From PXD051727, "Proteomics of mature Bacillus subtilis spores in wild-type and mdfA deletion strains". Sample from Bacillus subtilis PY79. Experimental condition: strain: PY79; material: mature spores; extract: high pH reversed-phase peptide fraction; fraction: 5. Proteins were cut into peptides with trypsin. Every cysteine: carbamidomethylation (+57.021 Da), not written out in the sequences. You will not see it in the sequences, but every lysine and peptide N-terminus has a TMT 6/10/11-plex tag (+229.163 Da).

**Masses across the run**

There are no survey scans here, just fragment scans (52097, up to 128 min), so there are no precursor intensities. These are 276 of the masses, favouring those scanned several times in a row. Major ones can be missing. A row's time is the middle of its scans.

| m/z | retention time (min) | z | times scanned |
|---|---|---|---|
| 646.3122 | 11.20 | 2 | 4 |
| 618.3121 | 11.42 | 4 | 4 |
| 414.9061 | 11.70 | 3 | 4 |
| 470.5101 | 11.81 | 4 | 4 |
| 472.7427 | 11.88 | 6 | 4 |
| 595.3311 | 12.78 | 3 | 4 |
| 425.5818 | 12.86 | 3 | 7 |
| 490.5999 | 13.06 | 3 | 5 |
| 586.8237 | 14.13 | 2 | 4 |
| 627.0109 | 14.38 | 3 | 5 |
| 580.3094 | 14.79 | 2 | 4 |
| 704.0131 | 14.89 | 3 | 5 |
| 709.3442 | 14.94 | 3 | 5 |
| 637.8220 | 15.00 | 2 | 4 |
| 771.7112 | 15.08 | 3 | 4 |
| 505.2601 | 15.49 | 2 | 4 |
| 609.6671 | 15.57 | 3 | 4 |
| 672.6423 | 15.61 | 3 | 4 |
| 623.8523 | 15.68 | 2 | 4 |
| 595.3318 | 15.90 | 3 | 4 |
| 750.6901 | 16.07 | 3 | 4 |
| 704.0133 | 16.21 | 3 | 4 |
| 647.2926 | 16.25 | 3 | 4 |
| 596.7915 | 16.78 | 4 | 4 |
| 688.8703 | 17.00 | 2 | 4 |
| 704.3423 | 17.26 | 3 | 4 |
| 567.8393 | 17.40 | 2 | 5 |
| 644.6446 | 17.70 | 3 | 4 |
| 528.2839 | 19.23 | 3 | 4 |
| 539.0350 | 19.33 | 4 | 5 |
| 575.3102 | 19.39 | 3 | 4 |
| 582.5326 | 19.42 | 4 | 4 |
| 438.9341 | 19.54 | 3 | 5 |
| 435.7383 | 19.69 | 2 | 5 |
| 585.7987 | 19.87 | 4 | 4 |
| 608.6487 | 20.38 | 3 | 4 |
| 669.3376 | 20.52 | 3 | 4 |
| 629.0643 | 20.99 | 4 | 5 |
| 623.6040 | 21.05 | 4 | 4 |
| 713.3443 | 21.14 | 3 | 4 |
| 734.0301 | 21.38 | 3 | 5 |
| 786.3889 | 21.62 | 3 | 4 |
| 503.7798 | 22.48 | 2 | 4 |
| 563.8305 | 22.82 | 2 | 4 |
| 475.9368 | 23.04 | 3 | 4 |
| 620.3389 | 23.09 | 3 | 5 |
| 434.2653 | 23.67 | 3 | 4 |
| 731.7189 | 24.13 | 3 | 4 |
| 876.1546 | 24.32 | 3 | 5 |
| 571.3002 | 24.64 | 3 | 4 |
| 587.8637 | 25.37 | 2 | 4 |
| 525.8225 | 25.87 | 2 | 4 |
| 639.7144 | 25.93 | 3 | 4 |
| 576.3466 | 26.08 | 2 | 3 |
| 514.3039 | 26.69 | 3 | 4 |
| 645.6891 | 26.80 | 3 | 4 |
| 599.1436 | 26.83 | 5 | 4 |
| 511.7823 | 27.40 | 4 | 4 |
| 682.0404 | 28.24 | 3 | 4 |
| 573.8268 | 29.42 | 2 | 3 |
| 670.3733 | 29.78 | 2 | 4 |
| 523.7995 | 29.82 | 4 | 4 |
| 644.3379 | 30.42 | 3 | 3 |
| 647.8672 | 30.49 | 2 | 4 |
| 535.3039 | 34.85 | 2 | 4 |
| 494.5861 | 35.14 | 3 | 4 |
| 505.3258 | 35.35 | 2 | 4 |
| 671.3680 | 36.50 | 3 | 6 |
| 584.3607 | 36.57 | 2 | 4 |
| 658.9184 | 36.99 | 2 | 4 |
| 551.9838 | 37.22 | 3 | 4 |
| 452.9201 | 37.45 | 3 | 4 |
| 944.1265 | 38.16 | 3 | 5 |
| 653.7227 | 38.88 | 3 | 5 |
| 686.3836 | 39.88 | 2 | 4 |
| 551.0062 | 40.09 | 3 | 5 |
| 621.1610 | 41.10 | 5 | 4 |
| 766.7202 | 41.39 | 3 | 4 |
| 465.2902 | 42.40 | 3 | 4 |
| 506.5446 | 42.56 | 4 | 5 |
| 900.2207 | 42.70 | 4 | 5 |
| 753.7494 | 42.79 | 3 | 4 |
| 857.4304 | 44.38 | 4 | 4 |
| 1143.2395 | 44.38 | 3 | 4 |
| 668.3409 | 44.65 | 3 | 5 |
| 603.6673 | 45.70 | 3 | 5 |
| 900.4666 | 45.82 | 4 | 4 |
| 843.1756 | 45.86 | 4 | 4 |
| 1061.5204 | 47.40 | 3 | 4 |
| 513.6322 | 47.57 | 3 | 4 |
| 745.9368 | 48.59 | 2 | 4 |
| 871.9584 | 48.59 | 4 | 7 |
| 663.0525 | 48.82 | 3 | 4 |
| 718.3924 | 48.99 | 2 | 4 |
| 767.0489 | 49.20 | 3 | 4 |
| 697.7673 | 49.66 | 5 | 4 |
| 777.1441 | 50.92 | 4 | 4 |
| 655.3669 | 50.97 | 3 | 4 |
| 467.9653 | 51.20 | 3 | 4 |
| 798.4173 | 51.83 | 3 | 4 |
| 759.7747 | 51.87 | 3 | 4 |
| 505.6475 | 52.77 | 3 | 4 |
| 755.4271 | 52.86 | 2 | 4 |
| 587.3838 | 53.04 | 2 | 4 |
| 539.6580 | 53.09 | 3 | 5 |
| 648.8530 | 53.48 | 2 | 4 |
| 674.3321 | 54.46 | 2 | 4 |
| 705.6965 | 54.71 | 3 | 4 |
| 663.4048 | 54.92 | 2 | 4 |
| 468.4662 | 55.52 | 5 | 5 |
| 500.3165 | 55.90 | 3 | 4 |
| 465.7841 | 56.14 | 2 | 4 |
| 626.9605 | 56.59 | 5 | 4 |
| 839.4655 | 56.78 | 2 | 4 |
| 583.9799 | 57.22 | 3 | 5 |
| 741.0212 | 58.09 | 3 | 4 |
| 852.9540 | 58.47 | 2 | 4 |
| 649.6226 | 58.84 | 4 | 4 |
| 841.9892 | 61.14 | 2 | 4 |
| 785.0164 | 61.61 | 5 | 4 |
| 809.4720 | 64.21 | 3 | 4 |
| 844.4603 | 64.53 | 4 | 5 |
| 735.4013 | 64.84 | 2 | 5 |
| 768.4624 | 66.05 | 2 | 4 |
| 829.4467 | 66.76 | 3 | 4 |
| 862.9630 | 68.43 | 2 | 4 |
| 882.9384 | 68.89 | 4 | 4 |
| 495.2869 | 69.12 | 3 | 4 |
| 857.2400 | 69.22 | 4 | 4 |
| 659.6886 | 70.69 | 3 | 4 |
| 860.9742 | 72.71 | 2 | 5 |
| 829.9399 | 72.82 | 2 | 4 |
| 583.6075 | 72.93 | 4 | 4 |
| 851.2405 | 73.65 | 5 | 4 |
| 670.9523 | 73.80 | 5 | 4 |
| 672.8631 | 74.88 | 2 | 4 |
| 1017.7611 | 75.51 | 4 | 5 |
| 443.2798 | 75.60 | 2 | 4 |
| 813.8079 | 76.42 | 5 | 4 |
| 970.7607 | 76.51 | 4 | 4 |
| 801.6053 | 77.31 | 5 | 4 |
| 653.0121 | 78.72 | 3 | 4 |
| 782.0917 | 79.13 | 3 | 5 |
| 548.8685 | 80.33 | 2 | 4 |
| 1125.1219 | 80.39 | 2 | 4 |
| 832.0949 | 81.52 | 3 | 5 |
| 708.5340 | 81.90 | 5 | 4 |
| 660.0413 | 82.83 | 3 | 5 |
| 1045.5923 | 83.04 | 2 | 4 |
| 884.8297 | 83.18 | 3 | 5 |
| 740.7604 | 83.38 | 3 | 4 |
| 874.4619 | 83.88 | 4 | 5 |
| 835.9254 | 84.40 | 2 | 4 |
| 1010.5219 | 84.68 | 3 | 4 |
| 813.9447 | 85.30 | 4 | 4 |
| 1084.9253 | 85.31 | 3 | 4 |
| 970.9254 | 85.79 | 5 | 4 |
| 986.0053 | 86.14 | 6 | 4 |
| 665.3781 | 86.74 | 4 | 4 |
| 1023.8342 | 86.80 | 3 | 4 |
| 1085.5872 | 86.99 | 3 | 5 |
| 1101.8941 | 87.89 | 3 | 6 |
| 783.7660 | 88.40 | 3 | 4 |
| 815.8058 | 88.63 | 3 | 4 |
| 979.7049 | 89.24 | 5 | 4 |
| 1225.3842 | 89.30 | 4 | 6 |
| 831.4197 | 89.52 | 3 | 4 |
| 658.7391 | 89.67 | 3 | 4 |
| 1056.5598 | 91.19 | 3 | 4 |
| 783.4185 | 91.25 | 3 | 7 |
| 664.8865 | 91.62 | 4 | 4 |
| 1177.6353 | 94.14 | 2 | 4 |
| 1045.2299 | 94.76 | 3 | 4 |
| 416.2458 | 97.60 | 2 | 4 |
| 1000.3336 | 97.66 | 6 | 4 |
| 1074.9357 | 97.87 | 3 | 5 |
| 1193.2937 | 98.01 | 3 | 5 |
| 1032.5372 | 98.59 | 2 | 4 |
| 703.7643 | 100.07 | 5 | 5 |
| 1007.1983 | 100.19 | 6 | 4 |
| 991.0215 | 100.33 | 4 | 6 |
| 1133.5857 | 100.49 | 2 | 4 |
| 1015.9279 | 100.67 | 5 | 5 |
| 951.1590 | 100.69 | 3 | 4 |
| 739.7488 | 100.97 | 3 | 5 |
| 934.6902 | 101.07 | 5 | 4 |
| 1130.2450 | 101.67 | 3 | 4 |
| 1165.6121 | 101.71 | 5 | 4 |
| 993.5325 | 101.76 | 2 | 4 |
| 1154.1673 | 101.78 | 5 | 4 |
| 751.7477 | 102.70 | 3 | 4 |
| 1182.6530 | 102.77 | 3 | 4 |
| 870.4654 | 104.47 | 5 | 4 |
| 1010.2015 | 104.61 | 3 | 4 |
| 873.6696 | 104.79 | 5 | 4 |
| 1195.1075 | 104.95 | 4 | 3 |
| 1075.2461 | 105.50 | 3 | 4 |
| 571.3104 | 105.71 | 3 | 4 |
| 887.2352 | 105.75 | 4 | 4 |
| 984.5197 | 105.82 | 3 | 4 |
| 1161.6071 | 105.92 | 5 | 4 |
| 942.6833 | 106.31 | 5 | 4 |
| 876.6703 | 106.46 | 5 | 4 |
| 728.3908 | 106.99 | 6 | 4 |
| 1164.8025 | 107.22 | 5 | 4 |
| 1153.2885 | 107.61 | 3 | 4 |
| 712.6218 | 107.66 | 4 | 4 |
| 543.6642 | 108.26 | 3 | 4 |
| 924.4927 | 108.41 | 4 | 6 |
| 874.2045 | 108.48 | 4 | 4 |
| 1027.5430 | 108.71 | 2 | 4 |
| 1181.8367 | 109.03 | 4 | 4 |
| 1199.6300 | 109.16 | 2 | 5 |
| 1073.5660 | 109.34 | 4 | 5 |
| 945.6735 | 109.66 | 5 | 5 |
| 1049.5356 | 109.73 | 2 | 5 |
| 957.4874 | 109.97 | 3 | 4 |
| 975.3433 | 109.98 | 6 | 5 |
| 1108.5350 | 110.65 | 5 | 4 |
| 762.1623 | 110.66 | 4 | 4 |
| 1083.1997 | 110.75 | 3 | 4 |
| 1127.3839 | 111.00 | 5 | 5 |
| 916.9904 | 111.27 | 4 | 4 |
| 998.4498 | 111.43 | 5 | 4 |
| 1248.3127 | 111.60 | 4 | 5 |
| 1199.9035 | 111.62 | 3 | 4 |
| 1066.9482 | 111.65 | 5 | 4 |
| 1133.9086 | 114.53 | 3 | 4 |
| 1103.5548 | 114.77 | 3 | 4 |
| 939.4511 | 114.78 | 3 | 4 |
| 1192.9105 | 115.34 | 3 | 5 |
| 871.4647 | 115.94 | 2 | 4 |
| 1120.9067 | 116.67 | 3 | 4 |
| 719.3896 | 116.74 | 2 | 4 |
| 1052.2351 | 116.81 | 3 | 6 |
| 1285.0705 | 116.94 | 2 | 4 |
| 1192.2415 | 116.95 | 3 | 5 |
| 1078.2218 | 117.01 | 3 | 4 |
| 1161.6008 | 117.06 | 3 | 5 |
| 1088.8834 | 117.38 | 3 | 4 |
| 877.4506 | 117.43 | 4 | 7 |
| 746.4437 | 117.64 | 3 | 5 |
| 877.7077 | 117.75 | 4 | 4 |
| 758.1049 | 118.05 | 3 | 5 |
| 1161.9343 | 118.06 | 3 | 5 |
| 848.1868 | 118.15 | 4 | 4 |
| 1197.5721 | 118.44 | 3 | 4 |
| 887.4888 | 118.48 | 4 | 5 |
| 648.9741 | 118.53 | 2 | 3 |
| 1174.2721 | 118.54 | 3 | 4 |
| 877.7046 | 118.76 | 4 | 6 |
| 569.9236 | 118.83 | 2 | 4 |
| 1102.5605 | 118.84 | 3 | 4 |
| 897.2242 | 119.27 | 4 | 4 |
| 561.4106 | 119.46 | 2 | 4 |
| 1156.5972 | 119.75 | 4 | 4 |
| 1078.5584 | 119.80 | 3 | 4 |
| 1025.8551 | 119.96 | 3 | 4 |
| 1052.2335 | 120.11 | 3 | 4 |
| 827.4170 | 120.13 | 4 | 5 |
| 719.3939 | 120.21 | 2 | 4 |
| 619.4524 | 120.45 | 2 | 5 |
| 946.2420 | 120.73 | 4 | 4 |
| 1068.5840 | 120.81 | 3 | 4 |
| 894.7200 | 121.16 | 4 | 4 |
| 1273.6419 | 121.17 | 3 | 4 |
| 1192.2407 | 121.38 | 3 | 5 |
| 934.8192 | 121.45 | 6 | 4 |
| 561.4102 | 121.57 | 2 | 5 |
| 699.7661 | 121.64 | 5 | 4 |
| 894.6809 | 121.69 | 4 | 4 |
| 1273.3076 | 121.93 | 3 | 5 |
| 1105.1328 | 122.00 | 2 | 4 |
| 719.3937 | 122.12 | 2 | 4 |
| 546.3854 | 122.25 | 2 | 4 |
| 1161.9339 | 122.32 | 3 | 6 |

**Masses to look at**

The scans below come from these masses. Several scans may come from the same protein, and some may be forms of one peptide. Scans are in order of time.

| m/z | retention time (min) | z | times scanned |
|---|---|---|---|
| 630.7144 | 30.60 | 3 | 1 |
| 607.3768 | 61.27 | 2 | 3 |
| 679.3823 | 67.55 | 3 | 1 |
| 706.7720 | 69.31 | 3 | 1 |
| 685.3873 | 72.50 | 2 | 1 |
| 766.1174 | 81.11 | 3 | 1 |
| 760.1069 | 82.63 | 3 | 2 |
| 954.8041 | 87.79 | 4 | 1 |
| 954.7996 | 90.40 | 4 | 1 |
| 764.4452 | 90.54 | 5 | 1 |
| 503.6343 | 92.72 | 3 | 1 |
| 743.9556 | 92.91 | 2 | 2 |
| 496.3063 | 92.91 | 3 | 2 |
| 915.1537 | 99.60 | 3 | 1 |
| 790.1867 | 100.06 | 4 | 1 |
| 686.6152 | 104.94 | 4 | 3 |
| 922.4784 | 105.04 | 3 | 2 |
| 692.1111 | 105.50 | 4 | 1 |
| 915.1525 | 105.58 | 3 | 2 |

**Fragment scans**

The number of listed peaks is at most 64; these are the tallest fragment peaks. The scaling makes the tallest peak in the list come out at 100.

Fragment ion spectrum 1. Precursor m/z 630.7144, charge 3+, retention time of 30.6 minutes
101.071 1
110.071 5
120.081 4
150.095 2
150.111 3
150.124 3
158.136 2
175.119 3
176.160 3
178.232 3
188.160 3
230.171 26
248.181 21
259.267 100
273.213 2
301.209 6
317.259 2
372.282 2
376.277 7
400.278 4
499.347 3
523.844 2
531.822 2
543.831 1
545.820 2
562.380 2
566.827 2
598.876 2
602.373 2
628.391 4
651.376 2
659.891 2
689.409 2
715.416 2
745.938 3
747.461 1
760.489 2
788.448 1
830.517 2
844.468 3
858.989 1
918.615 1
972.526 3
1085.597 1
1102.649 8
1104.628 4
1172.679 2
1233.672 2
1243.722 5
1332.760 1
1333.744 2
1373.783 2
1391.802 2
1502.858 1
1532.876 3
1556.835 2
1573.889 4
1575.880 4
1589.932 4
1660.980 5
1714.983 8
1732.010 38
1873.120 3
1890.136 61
Best match: AVVESEQANKK (fairly confident, 90%)
Peak annotations: 1890.136: precursor, 230.171: whole tag, 376.277: y1, 301.209: b1, 400.278: b2, 1589.932: y10, 628.391: b4, 745.938: y9++, 499.347: b3, 844.468: b6, 972.526: b7, 1391.802: y8, 273.213: a1, 715.416: b5, 1373.783: y8-H2O, 372.282: a2, 523.844: y5++, 918.615: y4, 101.071: imm. Q

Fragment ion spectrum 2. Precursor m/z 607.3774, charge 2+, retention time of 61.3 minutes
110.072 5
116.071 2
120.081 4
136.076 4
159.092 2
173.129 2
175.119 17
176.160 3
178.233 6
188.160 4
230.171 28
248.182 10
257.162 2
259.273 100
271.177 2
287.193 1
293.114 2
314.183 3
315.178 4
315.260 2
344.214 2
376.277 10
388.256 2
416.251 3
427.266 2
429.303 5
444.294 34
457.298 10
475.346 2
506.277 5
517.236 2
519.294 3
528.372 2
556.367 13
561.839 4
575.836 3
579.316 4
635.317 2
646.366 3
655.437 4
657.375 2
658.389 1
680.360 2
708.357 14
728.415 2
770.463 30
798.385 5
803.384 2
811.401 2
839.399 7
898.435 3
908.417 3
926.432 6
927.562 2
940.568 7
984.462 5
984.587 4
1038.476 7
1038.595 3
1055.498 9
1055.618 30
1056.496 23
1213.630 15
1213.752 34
Best match: GGLVVDIGVR (confident, 99%)
Peak annotations: 1213.752: precursor, 444.294: y4, 770.463: b6, 230.171: whole tag, 175.119: y1, 556.367: b4, 457.298: b3, 940.568: b8, 429.303: a3, 655.437: b5, 314.183: y3-NH3, 528.372: a4, 344.214: b2, 927.562: y9, 257.162: y2-NH3, 427.266: y4-NH3, 287.193: b1, 658.389: y6
Likely also present: WYEMSIR (2+, m/z 607.32): 506.277: y4, 579.316: b2, 635.317: y5, 708.357: b3, 798.385: y6, 839.399: b4, 926.432: b5

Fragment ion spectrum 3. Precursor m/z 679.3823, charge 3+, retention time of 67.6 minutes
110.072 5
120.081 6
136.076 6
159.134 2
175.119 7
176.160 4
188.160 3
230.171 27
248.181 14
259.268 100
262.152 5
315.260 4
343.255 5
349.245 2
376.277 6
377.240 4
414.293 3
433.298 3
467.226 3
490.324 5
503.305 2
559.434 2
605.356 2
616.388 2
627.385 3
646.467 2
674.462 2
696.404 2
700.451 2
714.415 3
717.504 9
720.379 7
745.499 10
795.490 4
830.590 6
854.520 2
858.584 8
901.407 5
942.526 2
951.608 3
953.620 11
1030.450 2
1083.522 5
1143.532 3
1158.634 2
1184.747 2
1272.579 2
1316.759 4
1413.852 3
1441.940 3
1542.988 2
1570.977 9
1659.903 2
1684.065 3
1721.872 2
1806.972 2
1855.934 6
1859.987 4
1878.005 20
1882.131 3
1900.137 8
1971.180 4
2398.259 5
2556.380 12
Best match: FVEDFTDYKGK (fairly confident, 85%)
Peak annotations: 230.171: whole tag, 953.620: y4, 720.379: b4, 120.081: imm. F, 136.076: imm. Y, 376.277: y1, 1083.522: b7, 1316.759: y7, 377.240: b1, 433.298: y2, 349.245: a1, 1659.903: y10, 605.356: b3

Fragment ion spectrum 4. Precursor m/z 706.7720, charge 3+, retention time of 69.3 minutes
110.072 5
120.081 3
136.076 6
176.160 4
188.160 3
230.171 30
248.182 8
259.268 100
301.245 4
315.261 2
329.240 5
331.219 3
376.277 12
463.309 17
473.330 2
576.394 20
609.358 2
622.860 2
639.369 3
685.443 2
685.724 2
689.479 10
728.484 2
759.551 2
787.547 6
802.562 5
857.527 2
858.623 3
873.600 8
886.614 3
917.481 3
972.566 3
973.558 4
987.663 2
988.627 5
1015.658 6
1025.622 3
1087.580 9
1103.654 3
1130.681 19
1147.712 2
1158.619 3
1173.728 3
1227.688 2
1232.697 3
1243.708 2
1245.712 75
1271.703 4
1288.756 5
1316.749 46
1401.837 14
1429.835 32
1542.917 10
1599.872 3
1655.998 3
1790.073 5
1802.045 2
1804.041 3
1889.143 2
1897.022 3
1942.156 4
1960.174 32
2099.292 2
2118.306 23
Best match: VTKVEDDALILSK (confident, 99%)
Peak annotations: 1245.712: b7, 1316.749: b8, 1429.835: b9, 230.171: whole tag, 2118.306: precursor, 576.394: y3, 1130.681: b6, 463.309: y2, 1401.837: a9, 376.277: y1, 689.479: y4, 1542.917: b10, 873.600: y6, 1015.658: b5, 787.547: b3, 1288.756: a8, 1790.073: y12, 988.627: y7, 329.240: b1, 802.562: y5, 301.245: a1, 858.623: a4, 886.614: b4, 1232.697: y9, 1103.654: y8, 1655.998: b11, 759.551: a3, 987.663: a5

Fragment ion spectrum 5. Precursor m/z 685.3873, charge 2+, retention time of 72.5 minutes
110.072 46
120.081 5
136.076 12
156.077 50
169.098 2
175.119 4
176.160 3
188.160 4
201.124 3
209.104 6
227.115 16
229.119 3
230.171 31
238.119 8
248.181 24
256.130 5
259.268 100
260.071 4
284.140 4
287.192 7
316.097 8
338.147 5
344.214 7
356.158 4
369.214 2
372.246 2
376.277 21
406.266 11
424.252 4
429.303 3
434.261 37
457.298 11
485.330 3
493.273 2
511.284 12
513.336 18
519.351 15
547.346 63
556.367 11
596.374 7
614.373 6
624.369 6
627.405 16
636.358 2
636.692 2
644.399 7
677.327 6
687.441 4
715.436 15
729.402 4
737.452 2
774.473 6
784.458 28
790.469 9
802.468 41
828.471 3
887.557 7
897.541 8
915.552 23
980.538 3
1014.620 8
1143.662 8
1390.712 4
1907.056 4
Best match: GFIPASLVEAH (confident, 99%)
Peak annotations: 547.346: b3, 156.077: y1, 110.072: imm. H, 802.468: b6, 434.261: b2, 230.171: whole tag, 784.458: b6-H2O, 915.552: b7, 227.115: y2, 715.436: b5, 519.351: a3, 406.266: a2, 238.119: internal PAS-H2O, 897.541: b7-H2O, 1143.662: b9, 1014.620: b8, 287.192: b1, 644.399: b4, 887.557: a7, 774.473: a6, 209.104: y2-H2O, 256.130: internal PAS, 120.081: imm. F, 338.147: y3-H2O, 356.158: y3, 687.441: a5, 229.119: internal VE, 201.124: internal SL, 369.214: internal IPAS, 169.098: internal PA

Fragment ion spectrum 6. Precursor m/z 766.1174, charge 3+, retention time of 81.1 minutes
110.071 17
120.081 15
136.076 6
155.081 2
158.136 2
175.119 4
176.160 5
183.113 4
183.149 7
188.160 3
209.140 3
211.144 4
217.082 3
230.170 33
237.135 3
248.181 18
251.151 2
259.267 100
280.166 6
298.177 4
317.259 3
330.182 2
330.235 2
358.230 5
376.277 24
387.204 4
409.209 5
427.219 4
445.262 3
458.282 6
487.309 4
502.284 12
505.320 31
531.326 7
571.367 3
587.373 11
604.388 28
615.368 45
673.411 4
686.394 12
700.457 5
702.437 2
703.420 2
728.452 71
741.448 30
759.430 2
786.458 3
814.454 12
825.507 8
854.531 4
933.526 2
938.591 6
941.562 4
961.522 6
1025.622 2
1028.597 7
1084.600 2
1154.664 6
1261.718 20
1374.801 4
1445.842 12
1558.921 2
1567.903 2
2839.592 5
Best match: QSGIIPISELSSLHVEK picked at isotope +1 (confident, 99%)
Peak annotations: 728.452: b5, 615.368: b4, 230.170: whole tag, 505.320: y2, 741.448: y4, 604.388: y3, 376.277: y1, 110.071: imm. H, 502.284: b3, 587.373: a4, 825.507: b6, 1028.597: y7, 183.149: internal IP-CO, 1154.664: b9, 938.591: b7, 280.166: internal PIS-H2O, 700.457: a5, 358.230: b1, 298.177: internal PIS, 211.144: internal IP, 427.219: internal PISE, 941.562: y6, 854.531: y5, 487.309: y2-H2O, 445.262: b2, 209.140: internal HV-CO, 237.135: internal HV, 217.082: internal SE, 1025.622: b8, 1567.903: y12, 251.151: internal LH, 330.235: a1

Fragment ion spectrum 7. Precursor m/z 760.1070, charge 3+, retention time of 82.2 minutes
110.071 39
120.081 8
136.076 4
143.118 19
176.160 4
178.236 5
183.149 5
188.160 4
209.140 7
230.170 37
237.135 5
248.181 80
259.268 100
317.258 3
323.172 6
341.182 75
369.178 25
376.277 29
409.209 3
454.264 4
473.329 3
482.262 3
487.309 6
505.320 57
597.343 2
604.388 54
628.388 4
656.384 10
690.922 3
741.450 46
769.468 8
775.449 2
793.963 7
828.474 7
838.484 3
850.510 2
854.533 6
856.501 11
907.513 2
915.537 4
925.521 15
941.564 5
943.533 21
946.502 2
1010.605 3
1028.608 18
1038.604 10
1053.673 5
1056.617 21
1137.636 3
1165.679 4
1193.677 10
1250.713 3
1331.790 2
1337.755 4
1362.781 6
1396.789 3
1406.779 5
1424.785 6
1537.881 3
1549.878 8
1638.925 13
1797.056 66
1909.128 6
Best match: Q[Ammonia-loss]SGIIPISELSSLHVEK (leaning, 65%)
Peak annotations: 505.320: y2, 604.388: y3, 741.450: y4, 110.071: imm. H, 230.170: whole tag, 376.277: y1, 1549.878: y12-H2O, 854.533: y5, 487.309: y2-H2O, 1424.785: b12, 1406.779: b12-H2O, 941.564: y6, 1337.755: b11, 1250.713: b10, 1396.789: a12, 1137.636: b9, 1537.881: b13, 775.449: y12-H2O++

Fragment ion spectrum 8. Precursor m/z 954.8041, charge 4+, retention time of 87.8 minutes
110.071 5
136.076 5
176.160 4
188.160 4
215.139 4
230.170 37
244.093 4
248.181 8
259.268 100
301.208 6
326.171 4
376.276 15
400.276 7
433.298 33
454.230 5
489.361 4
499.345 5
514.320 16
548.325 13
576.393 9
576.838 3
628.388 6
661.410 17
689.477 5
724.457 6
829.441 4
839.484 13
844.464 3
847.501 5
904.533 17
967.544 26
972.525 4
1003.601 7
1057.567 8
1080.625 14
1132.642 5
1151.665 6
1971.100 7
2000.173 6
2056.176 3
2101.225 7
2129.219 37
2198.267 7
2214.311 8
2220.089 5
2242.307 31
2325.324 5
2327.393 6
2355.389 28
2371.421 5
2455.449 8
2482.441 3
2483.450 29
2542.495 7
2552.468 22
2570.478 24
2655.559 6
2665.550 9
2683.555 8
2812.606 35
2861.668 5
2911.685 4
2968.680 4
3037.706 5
Best match: AVVESEQANKKQELLQSLEVGSVLDGK picked at isotope +1 (confident, 99%)
Peak annotations: 230.170: whole tag, 2129.219: b13, 2812.606: b19, 433.298: y2, 2242.307: b14, 2483.450: b16, 2355.389: b15, 2570.478: b17, 2552.468: b17-H2O, 904.533: y7, 661.410: y4, 376.276: y1, 548.325: y3, 2665.550: b18-H2O, 2455.449: a16, 2214.311: a14, 2683.555: b18, 2542.495: a17, 400.276: b2, 2101.225: a13, 1003.601: y8, 2655.559: a18, 628.388: b4, 301.208: b1, 2000.173: b12, 2327.393: a15, 3037.706: b22-H2O, 1132.642: y9, 499.345: b3, 2968.680: b21, 2911.685: b20, 972.525: b7, 844.464: b6

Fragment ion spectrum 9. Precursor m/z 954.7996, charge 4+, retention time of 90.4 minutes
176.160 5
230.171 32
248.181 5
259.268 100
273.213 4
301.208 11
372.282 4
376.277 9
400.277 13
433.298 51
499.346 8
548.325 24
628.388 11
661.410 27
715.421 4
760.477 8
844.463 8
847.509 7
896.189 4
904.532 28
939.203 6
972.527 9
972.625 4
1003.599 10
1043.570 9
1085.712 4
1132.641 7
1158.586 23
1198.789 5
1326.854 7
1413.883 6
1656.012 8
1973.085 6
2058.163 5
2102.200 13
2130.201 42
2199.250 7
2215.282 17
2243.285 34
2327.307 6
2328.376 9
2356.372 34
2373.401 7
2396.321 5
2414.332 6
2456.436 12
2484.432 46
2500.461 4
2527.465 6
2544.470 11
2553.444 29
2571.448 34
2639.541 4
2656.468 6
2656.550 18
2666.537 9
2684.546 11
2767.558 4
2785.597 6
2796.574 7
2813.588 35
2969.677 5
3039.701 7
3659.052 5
Against scan 1, the neutral mass is about 1926.05 Da heavier. The peaks in common include scan 1's b1, b2, b3, b4, b5, b6, b7 and y1.
Best match: AVVESEQAN[Deamidated]KKQELLQSLEVGSVLDGK (fairly confident, 95%)
Peak annotations: 433.298: y2, 2484.432: b16, 2130.201: b13, 2813.588: b19, 2356.372: b15, 2571.448: b17, 2243.285: b14, 230.171: whole tag, 2553.444: b17-H2O, 904.532: y7, 661.410: y4, 548.325: y3, 1158.586: b9, 2656.550: a18, 2215.282: a14, 400.277: b2, 2102.200: a13, 2456.436: a16, 301.208: b1, 2684.546: b18, 628.388: b4, 1003.599: y8, 2666.537: b18-H2O, 2328.376: a15, 972.527: b7, 376.277: y1, 844.463: b6, 499.346: b3, 760.477: y5, 1132.641: y9, 847.509: y6, 3039.701: b22-NH3, 2796.574: b19-NH3, 2785.597: a19, 2969.677: b21, 273.213: a1, 972.625: internal KKQE, 715.421: b5, 372.282: a2

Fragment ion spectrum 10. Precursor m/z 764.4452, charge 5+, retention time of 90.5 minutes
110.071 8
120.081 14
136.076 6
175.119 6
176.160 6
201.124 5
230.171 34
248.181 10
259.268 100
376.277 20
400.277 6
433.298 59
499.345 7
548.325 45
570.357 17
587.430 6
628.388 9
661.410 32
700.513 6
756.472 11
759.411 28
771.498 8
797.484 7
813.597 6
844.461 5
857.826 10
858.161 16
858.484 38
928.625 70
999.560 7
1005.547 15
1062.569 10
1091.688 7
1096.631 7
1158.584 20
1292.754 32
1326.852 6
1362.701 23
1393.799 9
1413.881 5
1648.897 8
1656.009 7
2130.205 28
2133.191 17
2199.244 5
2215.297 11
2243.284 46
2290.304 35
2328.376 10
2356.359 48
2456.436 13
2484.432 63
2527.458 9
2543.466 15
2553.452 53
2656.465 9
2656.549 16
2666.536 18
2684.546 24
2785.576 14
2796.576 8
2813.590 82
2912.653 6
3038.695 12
Best match: AVVESEQAN[Deamidated]KKQELLQSLEVGSVLDGK picked at isotope +2 (leaning, 80%); or AVVESEQ[Deamidated]ANKKQELLQSLEVGSVLDGK picked at isotope +2 (doubtful, 10%)
Peak annotations (first sequence): 2813.590: b19, 2484.432: b16, 433.298: y2, 2553.452: b17-H2O, 2356.359: b15, 2243.284: b14, 548.325: y3, 230.171: whole tag, 661.410: y4, 2130.205: b13, 2684.546: b18, 1158.584: b9, 376.277: y1, 2666.536: b18-H2O, 858.161: b17+++ 13C, 2656.549: a18, 2456.436: a16, 3038.695: b22-H2O, 2215.297: a14, 2328.376: a15, 857.826: b17+++, 628.388: b4, 2796.576: b19-NH3, 499.345: b3, 400.277: b2, 2912.653: b20, 201.124: internal SL, 844.461: b6

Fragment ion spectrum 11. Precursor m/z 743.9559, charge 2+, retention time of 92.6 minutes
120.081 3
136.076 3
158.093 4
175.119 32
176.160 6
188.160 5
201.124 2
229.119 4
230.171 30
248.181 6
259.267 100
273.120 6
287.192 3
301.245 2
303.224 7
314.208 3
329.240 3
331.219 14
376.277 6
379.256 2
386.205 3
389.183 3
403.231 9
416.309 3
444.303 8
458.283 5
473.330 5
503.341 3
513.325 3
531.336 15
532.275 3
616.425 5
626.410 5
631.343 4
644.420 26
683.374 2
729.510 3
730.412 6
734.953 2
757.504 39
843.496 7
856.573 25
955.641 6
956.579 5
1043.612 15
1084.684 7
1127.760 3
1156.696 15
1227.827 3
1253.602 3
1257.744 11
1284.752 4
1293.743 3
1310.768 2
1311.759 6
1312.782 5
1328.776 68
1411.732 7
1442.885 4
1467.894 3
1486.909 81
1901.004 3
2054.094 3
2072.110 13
Best match: TLSLLVVELDR (confident, 99%)
Peak annotations: 1486.909: precursor, 757.504: b5, 175.119: y1, 230.171: whole tag, 644.420: b4, 856.573: b6, 1043.612: y9, 531.336: b3, 1156.696: y10, 331.219: b1, 403.231: y3, 444.303: b2, 843.496: y7, 1084.684: b8, 303.224: a1, 955.641: b7, 730.412: y6, 273.120: y2-NH3, 626.410: b4-H2O, 616.425: a4, 956.579: y8, 631.343: y5, 158.093: y1-NH3, 314.208: internal LSL, 729.510: a5, 513.325: b3-H2O, 532.275: y4, 416.309: a2, 386.205: y3-NH3, 503.341: a3, 734.953: precursor-H2O++

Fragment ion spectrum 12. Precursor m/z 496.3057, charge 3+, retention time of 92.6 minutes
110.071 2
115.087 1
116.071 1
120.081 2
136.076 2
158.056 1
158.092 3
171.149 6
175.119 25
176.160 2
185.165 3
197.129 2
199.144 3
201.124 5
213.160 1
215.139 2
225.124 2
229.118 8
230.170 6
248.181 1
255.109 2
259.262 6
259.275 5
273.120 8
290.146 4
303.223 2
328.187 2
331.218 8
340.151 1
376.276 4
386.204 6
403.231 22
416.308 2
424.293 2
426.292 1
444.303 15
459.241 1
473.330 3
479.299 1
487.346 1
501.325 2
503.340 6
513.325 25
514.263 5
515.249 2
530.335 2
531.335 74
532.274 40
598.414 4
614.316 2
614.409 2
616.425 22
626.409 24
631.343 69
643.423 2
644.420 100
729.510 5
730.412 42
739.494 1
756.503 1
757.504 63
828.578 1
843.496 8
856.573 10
The same neutral mass as scan 11, in a different charge state and at about the same time. Shared peaks include that scan's b5, b6, y1, y3, y4, y5, y6 and y7.
Best match: TLSLLVVELDR (confident, 99%)
Peak annotations: 644.420: b4, 531.335: b3, 631.343: y5, 757.504: b5, 730.412: y6, 532.274: y4, 513.325: b3-H2O, 175.119: y1, 626.409: b4-H2O, 616.425: a4, 403.231: y3, 444.303: b2, 856.573: b6, 273.120: y2-NH3, 331.218: b1, 229.118: internal VE, 843.496: y7, 503.340: a3, 386.204: y3-NH3, 230.170: whole tag, 171.149: internal VV-CO, 201.124: internal LS, 729.510: a5, 514.263: y4-H2O, 290.146: y2, 185.165: internal LV-CO, 158.092: y1-NH3, 199.144: internal VV, 328.187: internal VVE, 416.308: a2, 515.249: y4-NH3, 614.316: y5-NH3, 303.223: a1, 213.160: internal LV, 828.578: a6, 739.494: b5-H2O, 426.292: b2-H2O

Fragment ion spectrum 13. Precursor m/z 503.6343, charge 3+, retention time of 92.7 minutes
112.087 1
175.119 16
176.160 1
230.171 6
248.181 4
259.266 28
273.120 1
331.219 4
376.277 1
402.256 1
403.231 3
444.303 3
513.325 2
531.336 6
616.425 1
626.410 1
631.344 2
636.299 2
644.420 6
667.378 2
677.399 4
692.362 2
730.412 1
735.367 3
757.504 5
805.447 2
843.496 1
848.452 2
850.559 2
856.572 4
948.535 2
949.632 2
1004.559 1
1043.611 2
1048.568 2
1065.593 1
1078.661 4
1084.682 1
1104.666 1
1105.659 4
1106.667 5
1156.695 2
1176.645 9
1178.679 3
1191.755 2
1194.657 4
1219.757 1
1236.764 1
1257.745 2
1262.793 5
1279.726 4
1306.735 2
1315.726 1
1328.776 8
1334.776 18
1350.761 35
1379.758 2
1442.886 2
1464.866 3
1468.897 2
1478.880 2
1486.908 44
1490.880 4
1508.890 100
Relative to scan 11, this peptide measures about 21.98 Da heavier. Recurring here: that scan's b1, b2, b3, b4, b5, b6, y1 and y3. Shifted by that mass: that scan's b8 to 1106.667, y9 to 1065.593, y10 to 1178.679.
Best match: TLSLLVVELDR + a sodium ion in place of a proton (+21.982 Da) (site open) (fairly confident, 90%)
Peak annotations: 1508.890: precursor, 1334.776: b10, 175.119: y1, 230.171: whole tag, 644.420: b4, 531.336: b3, 757.504: b5, 1106.667: b8, 856.572: b6, 331.219: b1, 403.231: y3, 1178.679: y10, 735.367: y6-NH3, 444.303: b2, 1048.568: y9-NH3, 848.452: y7-NH3, 636.299: y5-NH3, 513.325: b3-H2O, 1191.755: a9, 626.410: b4-H2O, 112.087: imm. R-NH3, 616.425: a4, 1219.757: b9, 273.120: y2-NH3, 1065.593: y9

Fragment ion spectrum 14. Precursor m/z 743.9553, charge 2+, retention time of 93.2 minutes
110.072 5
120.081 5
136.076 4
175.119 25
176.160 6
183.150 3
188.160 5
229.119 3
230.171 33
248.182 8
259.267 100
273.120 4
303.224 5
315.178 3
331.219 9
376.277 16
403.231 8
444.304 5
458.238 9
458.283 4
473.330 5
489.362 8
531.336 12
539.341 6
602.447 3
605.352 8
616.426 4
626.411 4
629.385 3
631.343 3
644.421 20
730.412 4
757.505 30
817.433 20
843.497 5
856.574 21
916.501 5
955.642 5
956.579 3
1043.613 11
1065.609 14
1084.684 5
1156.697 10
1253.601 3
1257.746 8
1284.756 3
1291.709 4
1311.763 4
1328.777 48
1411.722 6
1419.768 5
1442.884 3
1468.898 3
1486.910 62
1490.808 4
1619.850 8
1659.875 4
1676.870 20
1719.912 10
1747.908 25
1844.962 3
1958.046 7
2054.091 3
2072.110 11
Same neutral mass as scan 12, at another charge. Shared peaks include scan 12's b4, b5, b6, y1, y3, y5, y6 and y7.
Best match: TLSLLVVELDR (confident, 99%)
Peak annotations: 1486.910: precursor, 230.171: whole tag, 757.505: b5, 175.119: y1, 856.574: b6, 644.421: b4, 531.336: b3, 1043.613: y9, 1156.697: y10, 331.219: b1, 403.231: y3, 444.304: b2, 843.497: y7, 1084.684: b8, 303.224: a1, 955.642: b7, 616.426: a4, 730.412: y6, 626.411: b4-H2O, 273.120: y2-NH3, 956.579: y8, 631.343: y5

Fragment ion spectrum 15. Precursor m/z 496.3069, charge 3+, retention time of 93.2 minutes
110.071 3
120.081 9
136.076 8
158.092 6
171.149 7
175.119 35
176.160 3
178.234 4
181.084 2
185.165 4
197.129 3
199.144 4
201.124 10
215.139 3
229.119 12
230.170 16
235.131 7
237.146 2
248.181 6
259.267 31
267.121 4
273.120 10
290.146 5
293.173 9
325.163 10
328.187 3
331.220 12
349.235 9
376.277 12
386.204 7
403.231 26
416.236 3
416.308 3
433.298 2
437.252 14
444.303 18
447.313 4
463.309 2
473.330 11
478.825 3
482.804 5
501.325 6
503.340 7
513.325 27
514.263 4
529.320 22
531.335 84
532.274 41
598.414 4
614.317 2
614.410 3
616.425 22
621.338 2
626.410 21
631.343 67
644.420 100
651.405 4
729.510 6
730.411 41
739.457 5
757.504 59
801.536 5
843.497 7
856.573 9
Same neutral mass as scan 11, in a different charge state. Recurring here: scan 11's b5, b6, y1, y3, y4, y5, y6 and y7.
Best match: TLSLLVVELDR (confident, 99%)
Peak annotations: 644.420: b4, 531.335: b3, 631.343: y5, 757.504: b5, 730.411: y6, 532.274: y4, 175.119: y1, 513.325: b3-H2O, 403.231: y3, 616.425: a4, 626.410: b4-H2O, 444.303: b2, 230.170: whole tag, 229.119: internal VE, 331.220: b1, 201.124: internal LS, 273.120: y2-NH3, 856.573: b6, 386.204: y3-NH3, 503.340: a3, 843.497: y7, 171.149: internal VV-CO, 729.510: a5, 158.092: y1-NH3, 290.146: y2, 199.144: internal VV, 514.263: y4-H2O, 328.187: internal VVE, 416.308: a2, 614.317: y5-NH3

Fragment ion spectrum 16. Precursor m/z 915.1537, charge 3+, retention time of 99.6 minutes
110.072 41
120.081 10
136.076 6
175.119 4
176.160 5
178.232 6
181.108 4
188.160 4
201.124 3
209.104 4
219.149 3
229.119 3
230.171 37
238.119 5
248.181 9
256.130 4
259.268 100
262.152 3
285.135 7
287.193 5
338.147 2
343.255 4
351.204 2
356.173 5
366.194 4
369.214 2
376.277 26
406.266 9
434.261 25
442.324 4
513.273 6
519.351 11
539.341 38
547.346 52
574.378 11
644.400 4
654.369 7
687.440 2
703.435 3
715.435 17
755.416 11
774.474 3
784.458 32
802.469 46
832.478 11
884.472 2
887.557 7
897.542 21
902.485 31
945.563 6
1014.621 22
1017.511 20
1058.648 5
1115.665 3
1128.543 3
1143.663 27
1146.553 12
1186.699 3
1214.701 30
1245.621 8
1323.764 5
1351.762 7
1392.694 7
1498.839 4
Against scan 5, the neutral mass is about 1373.68 Da heavier. The peaks in common include that scan's b1, b2, b3, b4, b5, b6, b8 and b9.
Best match: GFIPASLVEAHFVEDFTDYK (confident, 99%)
Peak annotations: 547.346: b3, 802.469: b6, 110.072: imm. H, 539.341: y2, 230.171: whole tag, 784.458: b6-H2O, 902.485: y5, 1214.701: b10, 1143.663: b9, 376.277: y1, 434.261: b2, 1014.621: b8, 897.542: b7-H2O, 1017.511: y6, 715.435: b5, 1146.553: y7, 519.351: a3, 755.416: y4, 120.081: imm. F, 406.266: a2, 1245.621: y8, 285.135: internal HF, 654.369: y3, 1351.762: b11, 1392.694: y9, 136.076: imm. Y, 287.193: b1, 238.119: internal PAS-H2O, 356.173: internal AHF, 1323.764: a11, 209.104: internal AH, 644.400: b4, 256.130: internal PAS, 1498.839: b12, 181.108: internal AH-CO, 1128.543: y7-H2O, 229.119: internal VE, 774.474: a6, 201.124: internal SL, 1115.665: a9, 884.472: y5-H2O, 687.440: a5, 338.147: internal EAH, 369.214: internal IPAS

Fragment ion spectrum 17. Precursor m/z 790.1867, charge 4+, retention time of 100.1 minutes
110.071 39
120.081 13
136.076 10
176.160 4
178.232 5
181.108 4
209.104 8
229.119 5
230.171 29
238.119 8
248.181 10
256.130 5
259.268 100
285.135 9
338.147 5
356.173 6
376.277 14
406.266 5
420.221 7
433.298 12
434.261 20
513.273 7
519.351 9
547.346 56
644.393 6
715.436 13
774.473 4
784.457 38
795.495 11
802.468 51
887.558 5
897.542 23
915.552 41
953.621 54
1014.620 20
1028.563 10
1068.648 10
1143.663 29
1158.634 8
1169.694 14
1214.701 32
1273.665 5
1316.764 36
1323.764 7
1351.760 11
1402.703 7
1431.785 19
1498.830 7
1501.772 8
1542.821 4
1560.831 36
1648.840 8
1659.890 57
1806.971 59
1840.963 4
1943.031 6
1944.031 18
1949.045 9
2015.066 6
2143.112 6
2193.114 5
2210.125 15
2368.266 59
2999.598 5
Against scan 16, the neutral mass is about 414.28 Da heavier. The peaks in common include scan 16's b5, b6, b8, b9, b10, b11, b12 and y1. Shifted by that mass: scan 16's y2 to 953.621 (y4 here), y3 to 1068.648 (y5 here), y4 to 1169.694 (y6 here), y5 to 1316.764 (y7 here), y6 to 1431.785 (y8 here).
Best match: GFIPASLVEAHFVEDFTDYKGK (confident, 99%)
Peak annotations: 1806.971: y11, 1659.890: y10, 547.346: b3, 953.621: y4, 802.468: b6, 915.552: b7, 110.071: imm. H, 784.457: b6-H2O, 1316.764: y7, 1560.831: y9, 1214.701: b10, 1143.663: b9, 230.171: whole tag, 897.542: b7-H2O, 1014.620: b8, 434.261: b2, 1431.785: y8, 1944.031: y12, 376.277: y1, 1169.694: y6, 120.081: imm. F, 715.436: b5, 433.298: y2, 1351.760: b11, 136.076: imm. Y, 1068.648: y5, 285.135: internal HF, 519.351: a3, 238.119: internal PAS-H2O, 209.104: internal AH, 1498.830: b12, 1323.764: a11, 644.393: b4, 356.173: internal AHF, 2015.066: y13, 256.130: internal PAS, 338.147: internal EAH, 406.266: a2, 887.558: a7, 229.119: internal VE, 774.473: a6, 1542.821: y9-H2O, 181.108: internal AH-CO

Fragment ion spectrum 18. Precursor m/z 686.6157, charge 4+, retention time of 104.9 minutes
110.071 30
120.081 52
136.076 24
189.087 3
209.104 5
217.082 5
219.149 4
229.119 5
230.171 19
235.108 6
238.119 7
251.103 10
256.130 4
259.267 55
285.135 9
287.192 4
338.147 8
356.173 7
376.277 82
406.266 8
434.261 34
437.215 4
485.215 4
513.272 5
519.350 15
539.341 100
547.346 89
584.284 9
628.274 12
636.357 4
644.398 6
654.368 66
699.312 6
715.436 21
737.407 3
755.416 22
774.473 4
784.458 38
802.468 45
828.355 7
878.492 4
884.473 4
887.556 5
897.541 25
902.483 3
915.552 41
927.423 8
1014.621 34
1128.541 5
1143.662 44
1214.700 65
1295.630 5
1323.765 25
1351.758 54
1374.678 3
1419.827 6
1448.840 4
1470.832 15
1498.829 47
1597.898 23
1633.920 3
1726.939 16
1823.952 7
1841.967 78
The same neutral mass as scan 16, at another charge, but 5 min later. Recurring here: that scan's b10, b11, b12, y1, y2, y3, y4 and y5.
Best match: GFIPASLVEAHFVEDFTDYK (confident, 99%)
Peak annotations: 539.341: y2, 547.346: b3, 376.277: y1, 1841.967: b15, 654.368: y3, 1214.700: b10, 1351.758: b11, 120.081: imm. F, 1498.829: b12, 802.468: b6, 1143.662: b9, 915.552: b7, 784.458: b6-H2O, 434.261: b2, 1014.621: b8, 110.071: imm. H, 1323.765: a11, 897.541: b7-H2O, 136.076: imm. Y, 1597.898: b13, 755.416: y4, 715.436: b5, 230.171: whole tag, 1726.939: b14, 519.350: a3, 1470.832: a12, 285.135: internal HF, 406.266: a2, 338.147: internal EAH, 238.119: internal PAS-H2O, 1823.952: b15-H2O, 356.173: internal AHF, 644.398: b4, 209.104: internal AH, 1128.541: y7-H2O, 217.082: internal TD, 887.556: a7, 229.119: internal VE, 636.357: y3-H2O, 884.473: y5-H2O, 485.215: internal EAHF, 774.473: a6, 287.192: b1, 437.215: internal VEAH, 256.130: internal PAS, 737.407: y4-H2O, 189.087: internal TD-CO, 902.483: y5, 1374.678: y9-H2O

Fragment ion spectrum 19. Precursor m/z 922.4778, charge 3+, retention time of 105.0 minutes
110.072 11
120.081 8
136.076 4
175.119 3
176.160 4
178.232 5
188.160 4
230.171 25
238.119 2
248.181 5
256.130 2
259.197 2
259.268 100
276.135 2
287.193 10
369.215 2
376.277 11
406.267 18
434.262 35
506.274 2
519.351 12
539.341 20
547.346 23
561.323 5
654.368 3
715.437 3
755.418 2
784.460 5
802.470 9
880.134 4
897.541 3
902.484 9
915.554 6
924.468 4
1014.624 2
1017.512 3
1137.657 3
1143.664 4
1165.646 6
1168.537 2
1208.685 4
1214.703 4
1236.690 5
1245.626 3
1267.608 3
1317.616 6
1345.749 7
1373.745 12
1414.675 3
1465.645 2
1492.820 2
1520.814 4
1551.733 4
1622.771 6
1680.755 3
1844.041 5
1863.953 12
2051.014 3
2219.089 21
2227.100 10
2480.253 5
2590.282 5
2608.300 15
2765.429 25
Relative to scan 16, this peptide measures about 21.97 Da heavier. Recurring here: that scan's b9, b10, y1, y2, y3, y4, y5 and y6. Moved by the same mass: that scan's y7 to 1168.537, y8 to 1267.608, y9 to 1414.675.
Best match: GFIPASLVEAHFVEDFTDYK with a sodium ion in place of a proton (+21.982 Da); the site is not settled (fairly confident, 90%)
Peak annotations: 434.262: b2, 230.171: whole tag, 2765.429: precursor, 547.346: b3, 2219.089: y17, 539.341: y2, 406.267: a2, 519.351: a3, 1863.953: b15, 376.277: y1, 110.072: imm. H, 2227.100: b18, 287.193: b1, 902.484: y5, 802.470: b6, 120.081: imm. F, 1622.771: y11, 915.554: b7, 784.460: b6-H2O, 1551.733: y10, 1143.664: b9, 136.076: imm. Y, 1214.703: b10, 715.437: b5, 1414.675: y9, 1017.512: y6, 1267.608: y8, 897.541: b7-H2O, 2051.014: y15, 654.368: y3, 1014.624: b8, 259.197: a1, 238.119: internal PAS-H2O, 1168.537: y7, 256.130: internal PAS, 755.418: y4, 369.215: internal IPAS

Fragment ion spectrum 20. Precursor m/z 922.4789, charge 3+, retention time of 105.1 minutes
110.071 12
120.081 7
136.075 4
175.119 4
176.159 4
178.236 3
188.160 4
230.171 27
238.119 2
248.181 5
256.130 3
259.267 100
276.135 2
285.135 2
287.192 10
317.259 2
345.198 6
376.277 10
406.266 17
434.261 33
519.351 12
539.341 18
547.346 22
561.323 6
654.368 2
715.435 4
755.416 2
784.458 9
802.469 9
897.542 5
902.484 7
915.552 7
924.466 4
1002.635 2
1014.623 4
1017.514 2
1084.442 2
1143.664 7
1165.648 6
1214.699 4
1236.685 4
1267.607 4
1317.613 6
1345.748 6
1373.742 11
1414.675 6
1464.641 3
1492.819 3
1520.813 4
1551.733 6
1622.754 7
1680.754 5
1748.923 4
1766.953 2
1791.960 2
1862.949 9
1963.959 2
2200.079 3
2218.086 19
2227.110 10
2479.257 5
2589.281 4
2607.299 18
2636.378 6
Same precursor as scan 19 and at about the same time. The peaks in common include scan 19's y2, y3, y4, y5, y6, y8, y9 and y10.
Best match: GFIPASLVEAHFVEDFTDYK plus a sodium ion in place of a proton (+21.982 Da), site not determined (fairly confident, 90%)
Peak annotations: 434.261: b2, 230.171: whole tag, 547.346: b3, 539.341: y2, 406.266: a2, 519.351: a3, 110.071: imm. H, 287.192: b1, 376.277: y1, 2227.110: b18, 802.469: b6, 784.458: b6-H2O, 1143.664: b9, 120.081: imm. F, 915.552: b7, 902.484: y5, 1551.733: y10, 1414.675: y9, 2479.257: y19, 897.542: b7-H2O, 1214.699: b10, 715.435: b5, 136.075: imm. Y, 1748.923: b14, 1014.623: b8, 1267.607: y8, 256.130: internal PAS, 654.368: y3, 755.416: y4, 1017.514: y6, 238.119: internal PAS-H2O, 1963.959: y14, 285.135: internal HF

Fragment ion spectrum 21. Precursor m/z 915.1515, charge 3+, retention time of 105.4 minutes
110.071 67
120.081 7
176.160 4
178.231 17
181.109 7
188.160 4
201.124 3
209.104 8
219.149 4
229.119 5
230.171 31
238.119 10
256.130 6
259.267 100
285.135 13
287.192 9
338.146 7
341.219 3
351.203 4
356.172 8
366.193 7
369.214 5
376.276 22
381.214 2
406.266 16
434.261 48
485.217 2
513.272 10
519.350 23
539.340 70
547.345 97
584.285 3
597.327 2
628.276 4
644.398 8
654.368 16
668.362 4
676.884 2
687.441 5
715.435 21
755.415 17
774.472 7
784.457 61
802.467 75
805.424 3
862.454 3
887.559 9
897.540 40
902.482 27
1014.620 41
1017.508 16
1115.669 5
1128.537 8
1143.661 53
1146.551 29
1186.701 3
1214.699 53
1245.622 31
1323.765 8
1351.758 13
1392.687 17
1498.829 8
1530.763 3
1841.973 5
The same neutral mass as scan 18, in a different charge state and at about the same time. Shared peaks include that scan's b11, b12, b15, y1, y2, y3, y4 and y5.
Best match: GFIPASLVEAHFVEDFTDYK (confident, 99%)
Peak annotations: 547.345: b3, 802.467: b6, 539.340: y2, 110.071: imm. H, 784.457: b6-H2O, 1143.661: b9, 1214.699: b10, 434.261: b2, 1014.620: b8, 897.540: b7-H2O, 230.171: whole tag, 1245.622: y8, 1146.551: y7, 902.482: y5, 519.350: a3, 376.276: y1, 715.435: b5, 1392.687: y9, 755.415: y4, 654.368: y3, 406.266: a2, 1017.508: y6, 285.135: internal HF, 1351.758: b11, 238.119: internal PAS-H2O, 287.192: b1, 644.398: b4, 209.104: internal AH, 1128.537: y7-H2O, 356.172: internal AHF, 1498.829: b12, 1323.765: a11, 774.472: a6, 338.146: internal EAH, 120.081: imm. F, 181.109: internal AH-CO, 256.130: internal PAS, 1115.669: a9, 229.119: internal VE, 1841.973: b15, 369.214: internal IPAS, 687.441: a5, 1186.701: a10, 201.124: internal SL, 597.327: internal PASLVE, 485.217: internal EAHF

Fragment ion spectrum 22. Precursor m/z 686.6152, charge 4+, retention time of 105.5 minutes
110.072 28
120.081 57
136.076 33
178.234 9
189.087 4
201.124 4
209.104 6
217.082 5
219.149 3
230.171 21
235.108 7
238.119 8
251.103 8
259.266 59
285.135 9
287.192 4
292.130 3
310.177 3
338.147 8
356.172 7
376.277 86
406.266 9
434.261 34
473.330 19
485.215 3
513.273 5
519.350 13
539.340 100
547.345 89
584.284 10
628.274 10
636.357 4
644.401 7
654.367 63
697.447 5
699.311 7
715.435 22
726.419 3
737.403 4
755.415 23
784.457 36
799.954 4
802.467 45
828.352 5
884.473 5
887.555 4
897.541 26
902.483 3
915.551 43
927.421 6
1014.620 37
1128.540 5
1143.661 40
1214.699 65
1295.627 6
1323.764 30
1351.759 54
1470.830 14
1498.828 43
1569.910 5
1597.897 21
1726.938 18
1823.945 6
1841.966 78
Same neutral mass as scan 21, at another charge and at about the same time. Recurring here: scan 21's b11, b12, b15, y1, y2, y3, y4 and y5.
Best match: GFIPASLVEAHFVEDFTDYK (confident, 99%)
Peak annotations: 539.340: y2, 547.345: b3, 376.277: y1, 1841.966: b15, 1214.699: b10, 654.367: y3, 120.081: imm. F, 1351.759: b11, 802.467: b6, 1498.828: b12, 915.551: b7, 1143.661: b9, 1014.620: b8, 784.457: b6-H2O, 434.261: b2, 136.076: imm. Y, 1323.764: a11, 110.072: imm. H, 897.541: b7-H2O, 755.415: y4, 715.435: b5, 1597.897: b13, 230.171: whole tag, 1726.938: b14, 1470.830: a12, 519.350: a3, 285.135: internal HF, 406.266: a2, 338.147: internal EAH, 356.172: internal AHF, 644.401: b4, 1823.945: b15-H2O, 209.104: internal AH, 1128.540: y7-H2O, 884.473: y5-H2O, 1569.910: a13, 217.082: internal TD, 737.403: y4-H2O, 636.357: y3-H2O, 887.555: a7, 287.192: b1, 189.087: internal TD-CO, 201.124: internal SL, 485.215: internal EAHF, 902.483: y5

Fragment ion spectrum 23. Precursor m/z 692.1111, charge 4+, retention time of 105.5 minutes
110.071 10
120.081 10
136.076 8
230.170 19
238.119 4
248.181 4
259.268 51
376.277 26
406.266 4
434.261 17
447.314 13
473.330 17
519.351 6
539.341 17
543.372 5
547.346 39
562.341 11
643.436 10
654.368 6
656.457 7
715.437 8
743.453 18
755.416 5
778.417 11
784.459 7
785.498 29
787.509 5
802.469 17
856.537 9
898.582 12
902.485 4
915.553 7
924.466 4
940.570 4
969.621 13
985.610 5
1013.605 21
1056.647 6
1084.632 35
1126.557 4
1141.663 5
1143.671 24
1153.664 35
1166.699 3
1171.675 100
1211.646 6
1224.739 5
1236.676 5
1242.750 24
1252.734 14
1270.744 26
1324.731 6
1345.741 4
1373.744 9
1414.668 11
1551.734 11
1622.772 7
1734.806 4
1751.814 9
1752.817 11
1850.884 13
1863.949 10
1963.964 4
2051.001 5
The same neutral mass as scan 20, in a different charge state and at about the same time. Recurring here: that scan's y1, y2, y3, y4, y5, y9, y10 and y14.
Best match: GFIPASLVEAHFVEDFTDYK with a sodium ion in place of a proton (+21.982 Da); the site is not settled (fairly confident, 90%)
Peak annotations: 547.346: b3, 376.277: y1, 1143.671: b9, 230.170: whole tag, 434.261: b2, 539.341: y2, 802.469: b6, 1850.884: y13, 1551.734: y10, 1414.668: y9, 1752.817: y12 13C, 1863.949: b15, 110.071: imm. H, 120.081: imm. F, 1751.814: y12, 715.437: b5, 136.076: imm. Y, 1622.772: y11, 784.459: b6-H2O, 915.553: b7, 654.368: y3, 519.351: a3, 2051.001: y15, 755.416: y4, 1963.964: y14, 902.485: y5, 406.266: a2

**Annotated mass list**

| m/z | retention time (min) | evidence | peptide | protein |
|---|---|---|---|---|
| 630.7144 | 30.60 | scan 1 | AVVESEQANKK | ypfD |
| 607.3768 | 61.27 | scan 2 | GGLVVDIGVR | ypfD |
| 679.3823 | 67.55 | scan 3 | FVEDFTDYKGK | ypfD |
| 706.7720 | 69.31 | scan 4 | VTKVEDDALILSK | ypfD |
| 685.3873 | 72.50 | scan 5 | GFIPASLVEAH | ypfD |
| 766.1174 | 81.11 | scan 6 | QSGIIPISELSSLHVEK picked at isotope +1 | ypfD |
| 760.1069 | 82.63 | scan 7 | Q[Ammonia-loss]SGIIPISELSSLHVEK (uncertain) | ypfD, if the peptide is right |
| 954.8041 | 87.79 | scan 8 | AVVESEQANKKQELLQSLEVGSVLDGK picked at isotope +1 | ypfD |
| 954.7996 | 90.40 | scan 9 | AVVESEQAN[Deamidated]KKQELLQSLEVGSVLDGK | ypfD |
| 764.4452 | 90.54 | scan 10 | AVVESEQAN[Deamidated]KKQELLQSLEVGSVLDGK picked at isotope +2 (uncertain) | ypfD |
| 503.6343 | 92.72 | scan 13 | TLSLLVVELDR + a sodium ion in place of a proton (+21.982 Da) (site open) | ypfD |
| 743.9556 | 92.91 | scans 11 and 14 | TLSLLVVELDR | ypfD |
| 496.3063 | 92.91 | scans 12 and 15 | TLSLLVVELDR | ypfD |
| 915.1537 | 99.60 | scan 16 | GFIPASLVEAHFVEDFTDYK | ypfD |
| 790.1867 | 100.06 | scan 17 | GFIPASLVEAHFVEDFTDYKGK | ypfD |
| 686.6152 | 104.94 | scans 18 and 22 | GFIPASLVEAHFVEDFTDYK | ypfD |
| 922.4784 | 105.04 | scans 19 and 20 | GFIPASLVEAHFVEDFTDYK and a sodium ion in place of a proton (+21.982 Da), position not fixed by the fragments | ypfD |
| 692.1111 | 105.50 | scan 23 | GFIPASLVEAHFVEDFTDYK plus a sodium ion in place of a proton (+21.982 Da), site not determined | ypfD |
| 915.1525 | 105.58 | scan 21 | GFIPASLVEAHFVEDFTDYK | ypfD |

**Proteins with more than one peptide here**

- Scans 1, 2, 3, 4, 5, 6, 8, 9, 10, 11, 12, 13, 14, 15, 16, 17, 18, 19, 20, 21, 22 and 23: 10 peptides of Small ribosomal subunit protein bS1 homolog (ypfD, P38494). These scans cover residues 40-56, 71-83, 115-157 and 168-194 of its 382 residues. Scan 7 may belong here too.